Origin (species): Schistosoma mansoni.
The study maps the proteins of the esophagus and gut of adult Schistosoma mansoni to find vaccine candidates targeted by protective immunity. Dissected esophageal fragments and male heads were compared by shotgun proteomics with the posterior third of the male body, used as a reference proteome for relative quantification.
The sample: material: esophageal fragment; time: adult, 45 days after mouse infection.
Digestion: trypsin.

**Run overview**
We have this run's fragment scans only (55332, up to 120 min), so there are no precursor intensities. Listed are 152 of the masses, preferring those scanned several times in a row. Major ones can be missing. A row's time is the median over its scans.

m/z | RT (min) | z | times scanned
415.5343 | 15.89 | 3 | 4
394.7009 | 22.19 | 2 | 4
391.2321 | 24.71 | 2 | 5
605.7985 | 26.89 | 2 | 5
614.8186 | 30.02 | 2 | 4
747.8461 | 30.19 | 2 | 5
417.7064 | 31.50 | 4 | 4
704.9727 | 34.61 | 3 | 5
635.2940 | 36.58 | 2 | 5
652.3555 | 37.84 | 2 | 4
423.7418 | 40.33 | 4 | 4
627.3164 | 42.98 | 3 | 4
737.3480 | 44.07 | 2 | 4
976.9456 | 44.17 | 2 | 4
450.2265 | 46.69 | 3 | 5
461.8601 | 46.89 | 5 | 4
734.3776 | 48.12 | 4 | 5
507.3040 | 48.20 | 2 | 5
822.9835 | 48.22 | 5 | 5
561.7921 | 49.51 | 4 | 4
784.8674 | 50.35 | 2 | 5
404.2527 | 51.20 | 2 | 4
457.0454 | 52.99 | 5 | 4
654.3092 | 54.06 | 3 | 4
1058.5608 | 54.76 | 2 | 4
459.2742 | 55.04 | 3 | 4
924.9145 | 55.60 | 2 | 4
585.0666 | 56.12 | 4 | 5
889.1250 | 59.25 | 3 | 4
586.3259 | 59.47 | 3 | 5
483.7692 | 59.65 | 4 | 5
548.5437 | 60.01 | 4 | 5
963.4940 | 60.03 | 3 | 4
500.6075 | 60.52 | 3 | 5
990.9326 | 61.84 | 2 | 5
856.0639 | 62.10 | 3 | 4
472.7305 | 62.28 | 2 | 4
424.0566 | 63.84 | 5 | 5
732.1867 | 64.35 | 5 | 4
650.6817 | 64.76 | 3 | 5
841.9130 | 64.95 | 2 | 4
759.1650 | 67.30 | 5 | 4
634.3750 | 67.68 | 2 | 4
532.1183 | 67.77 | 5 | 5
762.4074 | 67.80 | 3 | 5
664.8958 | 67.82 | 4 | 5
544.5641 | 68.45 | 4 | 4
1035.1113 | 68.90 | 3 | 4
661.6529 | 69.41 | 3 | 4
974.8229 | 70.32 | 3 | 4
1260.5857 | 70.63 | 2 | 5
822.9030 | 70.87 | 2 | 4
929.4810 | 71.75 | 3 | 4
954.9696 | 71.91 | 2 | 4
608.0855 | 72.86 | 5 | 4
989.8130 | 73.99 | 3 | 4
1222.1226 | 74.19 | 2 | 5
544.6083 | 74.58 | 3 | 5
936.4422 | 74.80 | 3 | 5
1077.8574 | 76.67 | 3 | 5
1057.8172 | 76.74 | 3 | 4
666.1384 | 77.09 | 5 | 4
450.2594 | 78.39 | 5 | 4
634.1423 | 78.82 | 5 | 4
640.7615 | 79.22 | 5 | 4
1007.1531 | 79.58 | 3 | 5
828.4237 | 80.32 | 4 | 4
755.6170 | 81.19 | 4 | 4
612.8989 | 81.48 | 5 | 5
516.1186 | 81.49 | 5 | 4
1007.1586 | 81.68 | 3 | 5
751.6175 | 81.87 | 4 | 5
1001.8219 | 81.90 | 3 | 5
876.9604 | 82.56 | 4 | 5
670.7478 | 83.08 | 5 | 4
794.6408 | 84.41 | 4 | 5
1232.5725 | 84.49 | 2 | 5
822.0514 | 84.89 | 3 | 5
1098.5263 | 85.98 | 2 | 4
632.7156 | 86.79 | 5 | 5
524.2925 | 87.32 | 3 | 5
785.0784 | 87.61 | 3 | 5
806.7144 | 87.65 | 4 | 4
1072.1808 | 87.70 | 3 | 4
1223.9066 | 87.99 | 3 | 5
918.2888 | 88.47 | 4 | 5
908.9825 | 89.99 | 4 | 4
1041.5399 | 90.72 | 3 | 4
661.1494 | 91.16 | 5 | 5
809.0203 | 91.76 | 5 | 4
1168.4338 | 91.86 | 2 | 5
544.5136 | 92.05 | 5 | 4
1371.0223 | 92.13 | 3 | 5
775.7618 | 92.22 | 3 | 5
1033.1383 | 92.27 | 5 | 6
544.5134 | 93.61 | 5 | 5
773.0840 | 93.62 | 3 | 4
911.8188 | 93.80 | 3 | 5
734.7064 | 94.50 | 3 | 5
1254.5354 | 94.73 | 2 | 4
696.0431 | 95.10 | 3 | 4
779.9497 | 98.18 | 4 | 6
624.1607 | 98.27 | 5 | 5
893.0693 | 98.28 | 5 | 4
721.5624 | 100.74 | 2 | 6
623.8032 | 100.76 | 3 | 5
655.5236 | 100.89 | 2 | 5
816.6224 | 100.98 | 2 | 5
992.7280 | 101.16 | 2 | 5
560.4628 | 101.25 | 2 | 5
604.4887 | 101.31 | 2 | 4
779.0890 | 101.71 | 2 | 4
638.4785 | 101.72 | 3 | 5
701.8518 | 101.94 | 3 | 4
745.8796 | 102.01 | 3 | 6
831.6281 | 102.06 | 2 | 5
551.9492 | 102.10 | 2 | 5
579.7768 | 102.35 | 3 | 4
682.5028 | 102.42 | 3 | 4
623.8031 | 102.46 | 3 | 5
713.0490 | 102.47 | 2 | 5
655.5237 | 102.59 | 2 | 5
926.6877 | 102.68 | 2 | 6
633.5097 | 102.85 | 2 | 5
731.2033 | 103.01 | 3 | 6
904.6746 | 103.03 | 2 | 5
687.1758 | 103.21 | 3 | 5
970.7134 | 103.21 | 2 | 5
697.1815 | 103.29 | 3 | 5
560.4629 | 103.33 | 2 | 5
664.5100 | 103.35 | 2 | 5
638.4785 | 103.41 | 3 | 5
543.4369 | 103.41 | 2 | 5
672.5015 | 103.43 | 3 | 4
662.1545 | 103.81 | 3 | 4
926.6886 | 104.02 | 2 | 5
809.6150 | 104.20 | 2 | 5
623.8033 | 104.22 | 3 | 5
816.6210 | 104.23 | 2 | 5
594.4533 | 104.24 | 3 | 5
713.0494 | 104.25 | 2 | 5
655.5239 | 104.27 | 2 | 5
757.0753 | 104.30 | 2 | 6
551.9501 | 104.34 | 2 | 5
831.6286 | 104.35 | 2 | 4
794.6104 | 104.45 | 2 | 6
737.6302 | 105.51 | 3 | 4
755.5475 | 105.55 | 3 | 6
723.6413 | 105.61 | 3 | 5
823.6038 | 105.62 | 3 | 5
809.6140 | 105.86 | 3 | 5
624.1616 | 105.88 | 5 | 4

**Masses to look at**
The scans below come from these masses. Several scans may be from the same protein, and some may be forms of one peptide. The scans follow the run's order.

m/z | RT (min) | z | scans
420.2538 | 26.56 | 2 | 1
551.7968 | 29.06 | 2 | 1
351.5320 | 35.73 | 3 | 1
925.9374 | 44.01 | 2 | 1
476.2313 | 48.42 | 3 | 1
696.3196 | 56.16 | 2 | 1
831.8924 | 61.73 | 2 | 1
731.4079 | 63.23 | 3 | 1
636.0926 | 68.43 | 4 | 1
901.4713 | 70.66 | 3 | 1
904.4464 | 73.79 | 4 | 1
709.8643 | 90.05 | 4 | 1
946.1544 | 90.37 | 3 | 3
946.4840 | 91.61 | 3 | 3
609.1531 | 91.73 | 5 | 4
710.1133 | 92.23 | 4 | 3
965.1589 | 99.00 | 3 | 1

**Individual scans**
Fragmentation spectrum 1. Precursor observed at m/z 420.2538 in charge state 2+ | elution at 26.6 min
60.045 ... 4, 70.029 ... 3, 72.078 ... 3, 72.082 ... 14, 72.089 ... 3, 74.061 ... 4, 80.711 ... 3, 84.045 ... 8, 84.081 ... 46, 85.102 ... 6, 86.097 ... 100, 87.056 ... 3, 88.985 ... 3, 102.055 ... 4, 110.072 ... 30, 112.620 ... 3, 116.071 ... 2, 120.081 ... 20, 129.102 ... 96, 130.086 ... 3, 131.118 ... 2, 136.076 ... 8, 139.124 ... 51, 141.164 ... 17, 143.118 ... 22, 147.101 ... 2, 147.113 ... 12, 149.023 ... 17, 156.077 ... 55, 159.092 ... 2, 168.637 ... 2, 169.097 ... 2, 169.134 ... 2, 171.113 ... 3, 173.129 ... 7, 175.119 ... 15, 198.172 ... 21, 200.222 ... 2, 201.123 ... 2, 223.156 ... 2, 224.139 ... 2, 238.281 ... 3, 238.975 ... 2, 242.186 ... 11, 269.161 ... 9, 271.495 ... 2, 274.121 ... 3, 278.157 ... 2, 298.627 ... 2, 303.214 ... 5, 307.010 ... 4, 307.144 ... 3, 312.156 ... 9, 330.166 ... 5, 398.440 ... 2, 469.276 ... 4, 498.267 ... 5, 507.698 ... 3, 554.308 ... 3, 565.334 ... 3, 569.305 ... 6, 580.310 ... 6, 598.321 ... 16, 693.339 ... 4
Explained peaks:
y1+	156.08
y2+	269.16
y4+	469.28
y5+	598.32
b2+	242.19
y5-H2O+	580.31
internal ESL-H2O	312.16
internal ESL	330.17
immonium S	60.05
immonium E-H2O	84.05
immonium K-NH3	84.08
immonium L/I	86.10
immonium E	102.06
immonium H	110.07
Best candidate: LKESLIH
Reliability: fairly confident, 85%
Other contenders: -

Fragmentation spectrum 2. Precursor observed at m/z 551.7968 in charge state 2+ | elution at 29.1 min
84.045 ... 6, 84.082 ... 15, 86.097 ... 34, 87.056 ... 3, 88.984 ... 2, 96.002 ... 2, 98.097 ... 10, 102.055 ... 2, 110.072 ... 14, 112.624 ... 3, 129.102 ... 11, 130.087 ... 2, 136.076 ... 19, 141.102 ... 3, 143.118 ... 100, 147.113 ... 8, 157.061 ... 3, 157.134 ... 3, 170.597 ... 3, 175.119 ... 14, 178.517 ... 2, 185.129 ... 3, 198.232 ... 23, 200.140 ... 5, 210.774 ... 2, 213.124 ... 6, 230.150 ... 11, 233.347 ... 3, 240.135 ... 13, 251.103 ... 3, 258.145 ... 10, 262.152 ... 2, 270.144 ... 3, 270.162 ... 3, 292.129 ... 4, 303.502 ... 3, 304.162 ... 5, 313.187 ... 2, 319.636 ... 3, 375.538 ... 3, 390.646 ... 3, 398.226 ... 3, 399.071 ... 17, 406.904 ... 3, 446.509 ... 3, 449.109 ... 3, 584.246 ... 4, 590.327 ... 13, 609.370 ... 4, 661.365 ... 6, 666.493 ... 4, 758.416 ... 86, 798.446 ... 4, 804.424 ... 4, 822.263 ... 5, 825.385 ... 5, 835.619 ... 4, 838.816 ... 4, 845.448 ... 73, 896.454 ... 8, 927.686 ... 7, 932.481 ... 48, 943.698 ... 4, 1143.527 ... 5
Explained peaks: nothing assigned
Best candidate: not identified

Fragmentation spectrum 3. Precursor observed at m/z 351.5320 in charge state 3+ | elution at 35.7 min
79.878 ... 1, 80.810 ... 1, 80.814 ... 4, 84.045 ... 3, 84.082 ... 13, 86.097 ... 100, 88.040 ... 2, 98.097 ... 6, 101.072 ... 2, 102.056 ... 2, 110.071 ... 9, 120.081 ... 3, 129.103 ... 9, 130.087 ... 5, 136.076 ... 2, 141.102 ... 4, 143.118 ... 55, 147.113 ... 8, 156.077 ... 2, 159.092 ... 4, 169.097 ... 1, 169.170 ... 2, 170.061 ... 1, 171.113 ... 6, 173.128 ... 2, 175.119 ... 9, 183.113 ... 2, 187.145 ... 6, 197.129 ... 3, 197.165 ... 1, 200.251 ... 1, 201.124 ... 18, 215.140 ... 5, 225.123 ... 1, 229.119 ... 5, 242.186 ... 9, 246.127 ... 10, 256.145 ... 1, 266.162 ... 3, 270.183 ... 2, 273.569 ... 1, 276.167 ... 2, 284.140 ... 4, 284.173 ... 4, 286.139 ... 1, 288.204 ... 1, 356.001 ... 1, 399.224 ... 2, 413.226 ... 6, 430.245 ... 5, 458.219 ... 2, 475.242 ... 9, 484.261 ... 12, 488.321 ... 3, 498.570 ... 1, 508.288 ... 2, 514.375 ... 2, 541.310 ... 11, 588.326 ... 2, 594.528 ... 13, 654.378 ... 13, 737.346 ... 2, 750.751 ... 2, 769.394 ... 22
Explained peaks:
y1+	175.12
y2+	276.17
y3+	413.23
y4+	484.26
y7+	769.39
b2+	171.11
b4+	399.22
a2+	143.12
internal ID-CO	201.12
internal ID	229.12
internal GID	286.14
immonium L/I	86.10
immonium D	88.04
immonium H	110.07
Best candidate: LGIDGLAHTR
Reliability: confident, 99%
Other contenders: -

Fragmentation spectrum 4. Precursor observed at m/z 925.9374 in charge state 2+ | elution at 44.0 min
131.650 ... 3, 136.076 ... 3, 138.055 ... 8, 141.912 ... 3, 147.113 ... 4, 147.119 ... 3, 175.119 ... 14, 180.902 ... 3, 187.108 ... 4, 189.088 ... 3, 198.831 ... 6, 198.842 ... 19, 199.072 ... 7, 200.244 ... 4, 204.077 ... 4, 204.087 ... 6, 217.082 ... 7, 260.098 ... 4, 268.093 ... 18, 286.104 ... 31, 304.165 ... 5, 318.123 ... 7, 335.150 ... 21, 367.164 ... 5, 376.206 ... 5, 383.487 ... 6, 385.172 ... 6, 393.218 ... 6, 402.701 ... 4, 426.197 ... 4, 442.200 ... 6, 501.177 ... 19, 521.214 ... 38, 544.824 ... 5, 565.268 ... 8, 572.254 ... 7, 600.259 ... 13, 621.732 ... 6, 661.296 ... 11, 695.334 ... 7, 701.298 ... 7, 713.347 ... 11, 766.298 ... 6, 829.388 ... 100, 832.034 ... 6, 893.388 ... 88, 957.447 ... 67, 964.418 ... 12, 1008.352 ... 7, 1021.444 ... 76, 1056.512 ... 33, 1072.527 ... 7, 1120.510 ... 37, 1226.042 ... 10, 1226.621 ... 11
Explained peaks:
y1+	147.11
y3+	393.22
y5+	565.27
y8+	893.39
y9+	964.42
y10+	1021.44
y11+	1120.51
b2+	217.08
y6-CH4SO+	661.30
y8-CH4SO+	829.39
y10-CH4SO+	957.45
y11-CH4SO+	1056.51
y13-CH4SO+	1226.62
b2-H2O+	199.07
b3-H2O+	286.10
b4-H2O+	385.17
b5-H2O+	442.20
b7-H2O+	600.26
b8-H2O+	713.35
a2+	189.09
internal PAC[Carbamidomethyl]GD	501.18
Best candidate: DTSVGTGLVGAPAC[Carbamidomethyl]GDVM[Oxidation]K
Reliability: fairly confident, 90%
Other contenders: -

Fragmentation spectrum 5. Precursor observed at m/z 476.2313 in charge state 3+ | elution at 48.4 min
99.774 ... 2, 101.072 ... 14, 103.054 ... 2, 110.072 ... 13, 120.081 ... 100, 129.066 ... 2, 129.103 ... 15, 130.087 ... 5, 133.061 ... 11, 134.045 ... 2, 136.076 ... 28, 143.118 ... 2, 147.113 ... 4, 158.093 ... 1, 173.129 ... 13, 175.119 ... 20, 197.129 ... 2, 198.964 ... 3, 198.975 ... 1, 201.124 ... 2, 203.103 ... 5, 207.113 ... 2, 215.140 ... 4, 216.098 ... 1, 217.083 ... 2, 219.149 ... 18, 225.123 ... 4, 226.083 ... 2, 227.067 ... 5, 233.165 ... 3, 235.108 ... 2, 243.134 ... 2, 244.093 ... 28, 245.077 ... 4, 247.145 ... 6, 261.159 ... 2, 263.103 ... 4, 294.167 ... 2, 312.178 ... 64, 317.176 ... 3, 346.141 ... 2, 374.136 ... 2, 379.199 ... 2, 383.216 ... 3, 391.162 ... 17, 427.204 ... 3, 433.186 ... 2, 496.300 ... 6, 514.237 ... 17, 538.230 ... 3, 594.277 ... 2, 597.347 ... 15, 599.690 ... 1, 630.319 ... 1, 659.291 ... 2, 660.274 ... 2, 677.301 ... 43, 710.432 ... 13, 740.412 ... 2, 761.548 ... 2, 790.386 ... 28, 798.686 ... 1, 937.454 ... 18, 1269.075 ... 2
Explained peaks:
y1+	175.12
y2+	312.18
y3+	427.20
y4+	514.24
y5+	677.30
y6+	790.39
y7+	937.45
b2+	247.15
y1-NH3+	158.09
y2-H2O+	294.17
y5-H2O+	659.29
y5-NH3+	660.27
a2+	219.15
internal DQ-CO	216.10
internal FL-CO	233.17
internal FD-CO	235.11
internal DQ	244.09
internal FL	261.16
internal FD	263.10
internal FDQ	391.16
internal FDQF	538.23
immonium Q	101.07
immonium H	110.07
immonium F	120.08
immonium Y	136.08
Best candidate: VFDQFLYSDHR
Reliability: confident, 99%
Other contenders: -

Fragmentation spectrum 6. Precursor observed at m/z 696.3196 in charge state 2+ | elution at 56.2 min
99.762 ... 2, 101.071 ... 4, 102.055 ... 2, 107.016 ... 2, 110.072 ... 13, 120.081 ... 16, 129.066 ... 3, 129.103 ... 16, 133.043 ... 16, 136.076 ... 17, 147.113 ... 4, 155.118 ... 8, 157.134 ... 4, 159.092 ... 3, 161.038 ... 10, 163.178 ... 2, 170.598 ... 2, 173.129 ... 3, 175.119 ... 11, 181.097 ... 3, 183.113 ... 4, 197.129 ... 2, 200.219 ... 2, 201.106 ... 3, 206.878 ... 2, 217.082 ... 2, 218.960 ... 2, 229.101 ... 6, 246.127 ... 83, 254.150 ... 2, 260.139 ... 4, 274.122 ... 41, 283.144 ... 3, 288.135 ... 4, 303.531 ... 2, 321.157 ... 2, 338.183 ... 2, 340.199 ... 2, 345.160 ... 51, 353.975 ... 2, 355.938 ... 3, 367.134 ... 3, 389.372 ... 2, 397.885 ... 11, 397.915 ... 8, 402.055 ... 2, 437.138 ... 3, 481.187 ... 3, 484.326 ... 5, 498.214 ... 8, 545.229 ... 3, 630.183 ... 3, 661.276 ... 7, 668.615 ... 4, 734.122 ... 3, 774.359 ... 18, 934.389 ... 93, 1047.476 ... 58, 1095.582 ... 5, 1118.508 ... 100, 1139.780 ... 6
Explained peaks:
y1+	175.12
y2+	338.18
y3+	498.21
y4+	661.28
y5+	774.36
y6+	934.39
y7+	1047.48
y8+	1118.51
b2+	274.12
b3+	345.16
y2-NH3+	321.16
y3-NH3+	481.19
a1+	133.04
a2+	246.13
immonium Y	136.08
Best candidate: C[Carbamidomethyl]LAIC[Carbamidomethyl]LYC[Carbamidomethyl]YR
Reliability: confident, 99%
Other contenders: -

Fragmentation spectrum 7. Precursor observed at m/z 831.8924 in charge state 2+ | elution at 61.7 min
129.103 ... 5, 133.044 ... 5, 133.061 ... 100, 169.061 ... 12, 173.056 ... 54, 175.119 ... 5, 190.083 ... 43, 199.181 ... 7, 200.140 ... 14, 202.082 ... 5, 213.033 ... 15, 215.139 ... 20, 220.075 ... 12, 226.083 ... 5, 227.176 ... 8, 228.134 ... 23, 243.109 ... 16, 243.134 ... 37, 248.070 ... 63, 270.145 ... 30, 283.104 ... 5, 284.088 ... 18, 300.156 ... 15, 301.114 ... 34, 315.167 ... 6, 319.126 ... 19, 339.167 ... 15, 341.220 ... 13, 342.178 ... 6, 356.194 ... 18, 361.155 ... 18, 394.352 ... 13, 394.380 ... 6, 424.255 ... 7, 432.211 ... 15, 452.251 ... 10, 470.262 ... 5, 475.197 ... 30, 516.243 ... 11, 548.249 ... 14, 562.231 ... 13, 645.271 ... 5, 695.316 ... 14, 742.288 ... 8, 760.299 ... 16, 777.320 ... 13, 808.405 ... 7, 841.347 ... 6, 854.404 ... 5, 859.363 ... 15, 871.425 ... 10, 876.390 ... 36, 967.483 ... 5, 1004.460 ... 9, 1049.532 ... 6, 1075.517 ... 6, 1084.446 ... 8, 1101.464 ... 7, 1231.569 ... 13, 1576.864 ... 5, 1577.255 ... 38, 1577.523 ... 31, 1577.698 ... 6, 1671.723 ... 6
Explained peaks:
y1+	133.06
y2+	190.08
y3+	319.13
y4+	432.21
b2+	248.07
b3+	361.16
b4+	475.20
b5+	562.23
b7+	777.32
b8+	876.39
b11+	1231.57
y2-NH3+	173.06
y3-H2O+	301.11
b6-H2O+	645.27
b7-NH3+	760.30
b8-NH3+	859.36
b10-NH3+	1101.46
a2+	220.08
internal LL-CO	199.18
internal LN-CO	200.14
internal NS	202.08
internal LE-CO	215.14
internal LL	227.18
internal LN	228.13
internal QN	243.11
internal LE	243.13
internal LEG	300.16
internal LNS	315.17
internal NLL	341.22
internal NVQ	342.18
internal QNL	356.19
internal NLLE	470.26
immonium C(cam)	133.04
Best candidate: SC[Carbamidomethyl]LNSTNVQNLLEGN
Reliability: confident, 99%
Other contenders: -

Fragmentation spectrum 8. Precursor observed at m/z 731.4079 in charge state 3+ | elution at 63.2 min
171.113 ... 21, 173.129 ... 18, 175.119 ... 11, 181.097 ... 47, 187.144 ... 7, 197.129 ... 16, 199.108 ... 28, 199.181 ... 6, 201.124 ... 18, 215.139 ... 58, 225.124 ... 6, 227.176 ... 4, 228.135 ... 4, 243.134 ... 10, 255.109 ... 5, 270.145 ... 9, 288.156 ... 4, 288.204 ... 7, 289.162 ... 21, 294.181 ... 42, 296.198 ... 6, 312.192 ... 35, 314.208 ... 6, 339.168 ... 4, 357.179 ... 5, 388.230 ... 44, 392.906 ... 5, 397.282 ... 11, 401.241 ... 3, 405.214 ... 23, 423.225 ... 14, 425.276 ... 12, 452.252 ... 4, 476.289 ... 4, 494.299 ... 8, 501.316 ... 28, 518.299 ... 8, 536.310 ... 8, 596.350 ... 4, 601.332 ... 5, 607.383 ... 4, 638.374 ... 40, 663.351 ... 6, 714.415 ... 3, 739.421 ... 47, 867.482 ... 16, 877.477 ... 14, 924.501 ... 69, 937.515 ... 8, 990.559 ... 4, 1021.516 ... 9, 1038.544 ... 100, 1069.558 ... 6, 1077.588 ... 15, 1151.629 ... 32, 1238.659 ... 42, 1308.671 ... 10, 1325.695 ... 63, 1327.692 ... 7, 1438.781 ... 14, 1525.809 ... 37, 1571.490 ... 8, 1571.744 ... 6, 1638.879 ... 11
Explained peaks:
y1+	175.12
y2+	289.16
y3+	388.23
y4+	501.32
y5+	638.37
y6+	739.42
y7+	867.48
y8+	924.50
y9+	1038.54
y10+	1151.63
y11+	1238.66
y12+	1325.70
y12++	663.35
y13+	1438.78
y14+	1525.81
y15+	1638.88
b2+	243.13
y9-NH3+	1021.52
y12-NH3+	1308.67
b2-H2O+	225.12
b4-H2O+	423.23
b5-H2O+	536.31
a2+	215.14
a3+	312.19
internal PT-CO	171.11
internal LS-CO	173.13
internal PT-H2O	181.10
internal PT	199.11
internal LL-CO	199.18
internal LS	201.12
internal LL	227.18
internal LN	228.14
internal SLS-H2O	270.15
internal SLS	288.16
internal LLS-H2O	296.20
internal LLS	314.21
internal LSLS	401.24
internal LPTL	425.28
Best candidate: ELPTLLSLSSLNGQTHIVNR
Reliability: confident, 99%
Other contenders: -

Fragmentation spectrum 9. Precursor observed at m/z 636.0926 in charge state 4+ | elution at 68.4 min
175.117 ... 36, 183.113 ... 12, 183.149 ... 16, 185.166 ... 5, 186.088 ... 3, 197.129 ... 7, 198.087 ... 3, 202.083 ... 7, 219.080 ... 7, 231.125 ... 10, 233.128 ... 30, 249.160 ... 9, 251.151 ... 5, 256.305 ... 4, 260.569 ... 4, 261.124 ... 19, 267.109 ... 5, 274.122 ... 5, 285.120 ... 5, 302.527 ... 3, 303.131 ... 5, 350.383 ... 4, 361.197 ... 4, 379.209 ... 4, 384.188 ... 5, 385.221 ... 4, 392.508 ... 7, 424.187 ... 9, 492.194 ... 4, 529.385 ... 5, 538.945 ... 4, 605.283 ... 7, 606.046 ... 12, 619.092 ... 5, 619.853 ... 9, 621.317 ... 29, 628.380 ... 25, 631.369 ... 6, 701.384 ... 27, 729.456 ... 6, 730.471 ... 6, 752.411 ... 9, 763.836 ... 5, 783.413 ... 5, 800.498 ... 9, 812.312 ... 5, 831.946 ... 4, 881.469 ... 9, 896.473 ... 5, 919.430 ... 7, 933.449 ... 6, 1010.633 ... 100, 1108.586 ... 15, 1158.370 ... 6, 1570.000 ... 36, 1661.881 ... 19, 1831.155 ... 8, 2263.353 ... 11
Explained peaks:
y1+	175.12
y10++	619.85
y11++	701.38
y13+	1661.88
b6+	752.41
y5-NH3+	631.37
y7-NH3+	881.47
y9-NH3+	1108.59
b5-H2O+	621.32
a2+	183.11
internal HLQ	379.21
internal PYY	424.19
Best candidate: [Gln->pyro-Glu]-QVYKHLQPYYIINSYGLFRR
Reliability: fairly confident, 90%
Other contenders: -

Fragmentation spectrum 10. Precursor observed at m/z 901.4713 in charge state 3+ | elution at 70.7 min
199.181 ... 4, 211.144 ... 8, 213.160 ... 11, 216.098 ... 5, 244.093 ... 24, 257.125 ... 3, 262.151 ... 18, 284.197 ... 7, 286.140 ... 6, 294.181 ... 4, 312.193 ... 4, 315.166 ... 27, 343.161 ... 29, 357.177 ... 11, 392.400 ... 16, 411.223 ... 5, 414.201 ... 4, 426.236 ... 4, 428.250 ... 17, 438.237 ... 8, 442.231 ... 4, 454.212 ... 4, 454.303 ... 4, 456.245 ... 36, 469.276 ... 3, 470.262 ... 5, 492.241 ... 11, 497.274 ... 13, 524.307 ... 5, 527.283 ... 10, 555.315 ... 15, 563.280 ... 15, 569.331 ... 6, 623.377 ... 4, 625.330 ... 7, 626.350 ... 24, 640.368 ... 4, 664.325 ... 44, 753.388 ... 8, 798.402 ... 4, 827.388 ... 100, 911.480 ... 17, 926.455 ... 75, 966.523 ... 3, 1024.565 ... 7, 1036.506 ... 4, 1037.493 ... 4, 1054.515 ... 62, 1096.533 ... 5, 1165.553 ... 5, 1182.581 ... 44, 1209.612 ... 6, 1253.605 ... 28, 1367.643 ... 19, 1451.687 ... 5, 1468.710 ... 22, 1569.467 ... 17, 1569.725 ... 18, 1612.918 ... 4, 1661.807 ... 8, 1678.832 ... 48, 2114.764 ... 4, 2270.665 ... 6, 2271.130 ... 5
Explained peaks:
y2+	262.15
y4+	492.24
y5+	563.28
y6+	664.33
y7+	827.39
y7++	414.20
y8+	926.46
y9+	1054.52
y10+	1182.58
y11+	1253.61
y12+	1367.64
y13+	1468.71
y15+	1678.83
b3+	244.09
b4+	343.16
b5+	456.25
b6+	555.32
b7+	626.35
b10+	911.48
b11+	1024.57
y9-H2O+	1036.51
y9-NH3+	1037.49
y10-NH3+	1165.55
y13-NH3+	1451.69
y15-NH3+	1661.81
b5-H2O+	438.24
a3+	216.10
a4+	315.17
a5+	428.25
internal LP	211.14
internal VI	213.16
internal QQ	257.13
internal IVA	284.20
internal IDG	286.14
internal PIT-H2O	294.18
internal PIT	312.19
internal AIDG	357.18
internal PITN	426.24
internal PITNA	497.27
internal PITNAQ	625.33
Best candidate: AGDVIVAIDGLPITNAQQVYTATESR
Reliability: confident, 99%
Other contenders: -

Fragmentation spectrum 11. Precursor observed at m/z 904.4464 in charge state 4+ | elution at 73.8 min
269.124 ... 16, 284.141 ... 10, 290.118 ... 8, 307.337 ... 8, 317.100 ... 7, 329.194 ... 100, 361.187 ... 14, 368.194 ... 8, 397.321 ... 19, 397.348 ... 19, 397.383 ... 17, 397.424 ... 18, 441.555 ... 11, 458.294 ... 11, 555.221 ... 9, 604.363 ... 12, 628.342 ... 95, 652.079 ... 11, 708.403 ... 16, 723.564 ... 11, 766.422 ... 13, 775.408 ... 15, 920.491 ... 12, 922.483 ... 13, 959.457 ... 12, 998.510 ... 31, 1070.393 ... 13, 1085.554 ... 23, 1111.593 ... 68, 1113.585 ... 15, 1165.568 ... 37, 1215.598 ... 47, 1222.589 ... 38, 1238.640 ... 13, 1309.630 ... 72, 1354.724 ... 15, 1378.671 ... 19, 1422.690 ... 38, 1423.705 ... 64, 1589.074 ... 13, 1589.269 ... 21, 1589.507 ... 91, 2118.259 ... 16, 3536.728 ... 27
Explained peaks:
y3+	329.19
y5+	604.36
y8+	922.48
y9+	1085.55
b3+	290.12
b10+	998.51
b11+	1111.59
Best candidate: MTGVGGRPELILEAASDPTGPWYEYGFNFKPGR picked at isotope +2
Reliability: tentative, 60%
Other contenders: -

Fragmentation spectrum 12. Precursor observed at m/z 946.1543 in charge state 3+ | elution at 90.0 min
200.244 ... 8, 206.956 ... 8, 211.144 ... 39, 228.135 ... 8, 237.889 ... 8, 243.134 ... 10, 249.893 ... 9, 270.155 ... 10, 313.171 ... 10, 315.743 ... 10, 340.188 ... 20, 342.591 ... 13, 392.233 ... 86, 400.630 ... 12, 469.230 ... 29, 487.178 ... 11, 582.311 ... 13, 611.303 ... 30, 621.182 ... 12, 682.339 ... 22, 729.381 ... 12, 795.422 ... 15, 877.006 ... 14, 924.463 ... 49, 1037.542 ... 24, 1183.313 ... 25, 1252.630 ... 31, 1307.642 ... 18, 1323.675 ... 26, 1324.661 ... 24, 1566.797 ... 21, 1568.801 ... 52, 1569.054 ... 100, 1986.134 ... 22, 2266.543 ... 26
Explained peaks:
y5+	611.30
y6+	682.34
y7+	795.42
y8+	924.46
y9+	1037.54
y11+	1252.63
y12+	1323.68
b2+	211.14
b3+	340.19
b4+	469.23
b5+	582.31
b6+	729.38
b14-H2O+	1566.80
internal VQ	228.14
internal IE	243.13
Best candidate: PIEELFVQSIDELASQIELAHQNGR
Reliability: confident, 99%
Other contenders: -

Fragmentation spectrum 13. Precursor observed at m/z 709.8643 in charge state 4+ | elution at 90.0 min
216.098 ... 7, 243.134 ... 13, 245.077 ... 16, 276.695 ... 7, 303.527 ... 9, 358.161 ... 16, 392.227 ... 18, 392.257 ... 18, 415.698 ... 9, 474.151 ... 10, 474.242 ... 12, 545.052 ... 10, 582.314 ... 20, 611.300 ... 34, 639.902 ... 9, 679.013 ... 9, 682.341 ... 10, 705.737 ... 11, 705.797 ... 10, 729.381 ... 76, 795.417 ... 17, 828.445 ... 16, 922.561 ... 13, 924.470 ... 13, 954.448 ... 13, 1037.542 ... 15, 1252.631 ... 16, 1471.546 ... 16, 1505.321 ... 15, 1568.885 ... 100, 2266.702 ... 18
Same neutral mass as scan 12, in a different charge state and at about the same time. The peaks in common include that scan's b5+, b6+, y5+, y6+, y7+, y8+, y9+ and y11+.
Explained peaks:
y4+	474.24
y5+	611.30
y6+	682.34
y7+	795.42
y8+	924.47
y9+	1037.54
y11+	1252.63
b5+	582.31
b6+	729.38
b7+	828.45
internal IDE	358.16
Best candidate: PIEELFVQSIDELASQIELAHQNGR
Reliability: fairly confident, 90%
Other contenders: -

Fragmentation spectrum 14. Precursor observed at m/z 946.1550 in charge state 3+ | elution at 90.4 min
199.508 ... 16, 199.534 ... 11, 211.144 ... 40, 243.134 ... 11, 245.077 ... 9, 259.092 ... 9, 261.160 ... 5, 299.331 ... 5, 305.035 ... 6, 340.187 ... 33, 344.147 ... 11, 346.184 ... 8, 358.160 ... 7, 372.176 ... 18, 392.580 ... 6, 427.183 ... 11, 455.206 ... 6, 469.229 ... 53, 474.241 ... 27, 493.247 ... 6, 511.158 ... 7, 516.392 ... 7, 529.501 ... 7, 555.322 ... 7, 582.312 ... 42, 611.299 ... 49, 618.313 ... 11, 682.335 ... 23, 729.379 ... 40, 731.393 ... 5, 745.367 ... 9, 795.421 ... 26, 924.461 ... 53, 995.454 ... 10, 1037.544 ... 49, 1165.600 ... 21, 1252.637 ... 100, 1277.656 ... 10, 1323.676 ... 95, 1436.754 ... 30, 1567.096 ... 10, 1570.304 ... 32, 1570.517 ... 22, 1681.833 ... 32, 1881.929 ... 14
Same precursor as scan 12 and at about the same time. The peaks in common include that scan's b6+, y5+, y6+, y7+, y8+, y9+, y11+ and y12+.
Explained peaks:
y3+	346.18
y4+	474.24
y5+	611.30
y6+	682.34
y7+	795.42
y8+	924.46
y9+	1037.54
y10+	1165.60
y11+	1252.64
y12+	1323.68
y13+	1436.75
b2+	211.14
b3+	340.19
b4+	469.23
b5+	582.31
b6+	729.38
y11-NH3++	618.31
internal IE	243.13
internal DE	245.08
internal EE	259.09
internal LF	261.16
internal IDE	358.16
internal IEE	372.18
Best candidate: PIEELFVQSIDELASQIELAHQNGR
Reliability: confident, 99%
Other contenders: -

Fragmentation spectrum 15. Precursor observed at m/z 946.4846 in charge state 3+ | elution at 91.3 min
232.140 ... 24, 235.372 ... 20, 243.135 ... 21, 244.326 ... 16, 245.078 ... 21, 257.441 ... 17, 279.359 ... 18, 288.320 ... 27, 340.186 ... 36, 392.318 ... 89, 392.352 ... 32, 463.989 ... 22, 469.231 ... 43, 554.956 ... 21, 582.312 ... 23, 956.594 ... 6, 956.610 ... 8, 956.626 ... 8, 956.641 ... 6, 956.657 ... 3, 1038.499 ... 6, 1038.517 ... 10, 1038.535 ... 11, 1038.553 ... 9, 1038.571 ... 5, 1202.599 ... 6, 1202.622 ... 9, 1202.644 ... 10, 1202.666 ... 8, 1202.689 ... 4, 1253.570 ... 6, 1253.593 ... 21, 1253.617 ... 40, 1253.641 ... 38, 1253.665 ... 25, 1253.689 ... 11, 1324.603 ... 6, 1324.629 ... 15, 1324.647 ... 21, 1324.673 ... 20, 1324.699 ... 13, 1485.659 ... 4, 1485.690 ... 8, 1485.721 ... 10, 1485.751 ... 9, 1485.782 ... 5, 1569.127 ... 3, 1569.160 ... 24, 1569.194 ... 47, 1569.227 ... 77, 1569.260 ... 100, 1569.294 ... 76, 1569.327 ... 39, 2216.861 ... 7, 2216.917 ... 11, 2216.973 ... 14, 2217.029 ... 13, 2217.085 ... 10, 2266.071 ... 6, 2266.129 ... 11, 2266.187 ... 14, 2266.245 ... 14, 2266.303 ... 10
Against scan 14, the neutral mass is about 0.99 Da heavier. Shared peaks include that scan's b3+, b4+ and b5+. Moved by the same mass: that scan's y9+ to 1038.54, y11+ to 1253.62, y12+ to 1324.67.
Explained peaks:
y2+	232.14
y9+	1038.54
y11+	1253.62
y12+	1324.67
b3+	340.19
b4+	469.23
b5+	582.31
b11-H2O+	1253.64
Best candidate: PIEELFVQSIDELASQIELAHQN[Deamidated]GR
Reliability: fairly confident, 85%
Other contenders: -

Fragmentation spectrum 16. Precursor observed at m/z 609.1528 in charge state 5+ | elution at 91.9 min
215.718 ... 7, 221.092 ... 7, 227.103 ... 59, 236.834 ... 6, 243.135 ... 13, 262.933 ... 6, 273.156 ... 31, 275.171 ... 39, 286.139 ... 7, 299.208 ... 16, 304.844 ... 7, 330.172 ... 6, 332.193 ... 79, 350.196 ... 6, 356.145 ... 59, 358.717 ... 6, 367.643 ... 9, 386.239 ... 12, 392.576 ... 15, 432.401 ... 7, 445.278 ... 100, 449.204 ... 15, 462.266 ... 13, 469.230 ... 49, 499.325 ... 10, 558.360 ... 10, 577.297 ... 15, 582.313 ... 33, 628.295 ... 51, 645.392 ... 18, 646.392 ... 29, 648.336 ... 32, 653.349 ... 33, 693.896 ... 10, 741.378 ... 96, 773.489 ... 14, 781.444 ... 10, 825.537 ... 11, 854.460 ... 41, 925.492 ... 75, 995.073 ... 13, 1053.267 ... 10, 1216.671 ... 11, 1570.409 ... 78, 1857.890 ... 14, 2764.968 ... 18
Explained peaks: nothing assigned
Best candidate: no peptide assigned

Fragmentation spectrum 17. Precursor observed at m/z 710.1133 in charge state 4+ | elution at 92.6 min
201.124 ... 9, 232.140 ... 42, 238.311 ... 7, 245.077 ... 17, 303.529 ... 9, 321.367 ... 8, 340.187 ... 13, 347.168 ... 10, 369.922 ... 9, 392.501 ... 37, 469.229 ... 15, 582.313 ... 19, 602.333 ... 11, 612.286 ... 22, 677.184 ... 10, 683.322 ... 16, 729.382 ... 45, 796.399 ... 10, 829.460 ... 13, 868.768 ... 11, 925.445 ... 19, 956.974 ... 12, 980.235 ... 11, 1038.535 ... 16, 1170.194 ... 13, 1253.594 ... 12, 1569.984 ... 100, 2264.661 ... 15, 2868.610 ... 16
The same neutral mass as scan 15, in a different charge state. Shared peaks include scan 15's b3+, b4+, b5+, y2+ and y9+.
Explained peaks:
y2+	232.14
y3+	347.17
y5+	612.29
y6+	683.32
y7+	796.40
y8+	925.45
y9+	1038.54
b3+	340.19
b4+	469.23
b5+	582.31
b6+	729.38
internal SI	201.12
internal DE	245.08
Best candidate: PIEELFVQSIDELASQIELAHQN[Deamidated]GR
Reliability: fairly confident, 90%
Other contenders: -

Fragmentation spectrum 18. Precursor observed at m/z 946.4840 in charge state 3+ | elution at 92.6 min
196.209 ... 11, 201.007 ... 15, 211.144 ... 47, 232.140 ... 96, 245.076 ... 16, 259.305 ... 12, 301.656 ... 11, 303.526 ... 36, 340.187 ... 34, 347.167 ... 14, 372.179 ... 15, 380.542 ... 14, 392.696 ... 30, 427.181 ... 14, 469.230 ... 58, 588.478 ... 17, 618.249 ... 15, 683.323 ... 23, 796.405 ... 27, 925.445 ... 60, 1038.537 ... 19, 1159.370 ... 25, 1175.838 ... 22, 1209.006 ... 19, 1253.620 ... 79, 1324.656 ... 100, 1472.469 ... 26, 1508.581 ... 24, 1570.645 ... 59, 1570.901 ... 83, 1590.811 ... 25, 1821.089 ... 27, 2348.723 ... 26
Same precursor as scan 15. Recurring here: that scan's b3+, b4+, y2+, y9+, y11+ and y12+.
Explained peaks:
y2+	232.14
y3+	347.17
y6+	683.32
y7+	796.41
y8+	925.45
y9+	1038.54
y11+	1253.62
y12+	1324.66
b2+	211.14
b3+	340.19
b4+	469.23
internal DE	245.08
internal IEE	372.18
Best candidate: PIEELFVQSIDELASQIELAHQN[Deamidated]GR
Reliability: fairly confident, 90%
Other contenders: -

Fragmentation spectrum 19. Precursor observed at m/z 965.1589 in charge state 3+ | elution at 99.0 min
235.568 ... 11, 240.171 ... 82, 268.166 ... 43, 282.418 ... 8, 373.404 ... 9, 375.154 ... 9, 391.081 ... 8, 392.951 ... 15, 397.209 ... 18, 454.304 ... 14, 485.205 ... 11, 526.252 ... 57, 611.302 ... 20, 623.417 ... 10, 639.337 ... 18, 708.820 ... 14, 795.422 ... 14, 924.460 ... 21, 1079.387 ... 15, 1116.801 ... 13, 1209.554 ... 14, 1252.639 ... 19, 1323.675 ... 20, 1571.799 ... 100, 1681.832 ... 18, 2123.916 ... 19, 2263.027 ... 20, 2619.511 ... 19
Explained peaks:
y5+	611.30
y7+	795.42
y8+	924.46
y11+	1252.64
y12+	1323.68
b2+	268.17
b3+	397.21
b4+	526.25
b5+	639.34
a2+	240.17
Best candidate: [Carbamidomethyl]-PIEELFVQSIDELASQIELAHQNGR
Reliability: doubtful, 35%
Other contenders: -

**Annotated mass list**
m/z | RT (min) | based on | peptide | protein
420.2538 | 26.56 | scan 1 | LKESLIH | Apple domain-containing protein (A0A3Q0KUW7)
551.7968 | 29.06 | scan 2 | no label | -
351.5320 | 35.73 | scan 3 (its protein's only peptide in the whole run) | LGIDGLAHTR | Testis-specific protein pbs13-related (A0A5K4FAA1) (rests on one peptide)
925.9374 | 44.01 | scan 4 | DTSVGTGLVGAPAC[Carbamidomethyl]GDVM[Oxidation]K | Putative nitrogen fixation protein nifu (G4VTX8)
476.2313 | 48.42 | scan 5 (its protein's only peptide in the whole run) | VFDQFLYSDHR | FHA domain-containing protein (A0A5K4F6Q6) (rests on one peptide)
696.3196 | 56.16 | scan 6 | C[Carbamidomethyl]LAIC[Carbamidomethyl]LYC[Carbamidomethyl]YR | Apple domain-containing protein (A0A3Q0KUW7)
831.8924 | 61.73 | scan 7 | SC[Carbamidomethyl]LNSTNVQNLLEGN | Thioredoxin domain-containing protein 17 (G4V5Q2)
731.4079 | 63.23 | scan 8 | ELPTLLSLSSLNGQTHIVNR | Thioredoxin domain-containing protein 17 (G4V5Q2)
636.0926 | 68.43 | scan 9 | [Gln->pyro-Glu]-QVYKHLQPYYIINSYGLFRR | Lipase maturation factor (A0A3Q0KDM3)
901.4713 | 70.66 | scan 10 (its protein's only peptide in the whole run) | AGDVIVAIDGLPITNAQQVYTATESR | Subfamily S1B unassigned peptidase (S01 family) (A0A3Q0KVE9) (rests on one peptide)
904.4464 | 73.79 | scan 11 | MTGVGGRPELILEAASDPTGPWYEYGFNFKPGR picked at isotope +2 (uncertain) | Lipase maturation factor (A0A3Q0KDM3), if the peptide is right
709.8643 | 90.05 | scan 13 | PIEELFVQSIDELASQIELAHQNGR | Thioredoxin domain-containing protein 17 (G4V5Q2)
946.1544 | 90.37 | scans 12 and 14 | PIEELFVQSIDELASQIELAHQNGR | Thioredoxin domain-containing protein 17 (G4V5Q2)
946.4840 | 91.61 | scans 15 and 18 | PIEELFVQSIDELASQIELAHQN[Deamidated]GR | Thioredoxin domain-containing protein 17 (G4V5Q2)
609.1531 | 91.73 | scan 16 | no label | -
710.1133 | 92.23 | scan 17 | PIEELFVQSIDELASQIELAHQN[Deamidated]GR | Thioredoxin domain-containing protein 17 (G4V5Q2)
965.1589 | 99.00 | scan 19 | [Carbamidomethyl]-PIEELFVQSIDELASQIELAHQNGR (only a guess) | Thioredoxin domain-containing protein 17 (G4V5Q2), if the peptide is right

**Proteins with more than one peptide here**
- Scans 1 and 6: 2 peptides of Apple domain-containing protein (A0A3Q0KUW7). These scans cover residues 48-57 and 96-102 of its 102 residues.
- Scans 7, 8, 12, 13, 14, 15, 17 and 18: 3 peptides of Thioredoxin domain-containing protein 17 (G4V5Q2). These scans cover residues 2-26, 96-115 and 120-134 of its 134 residues. Scan 19 may belong here too.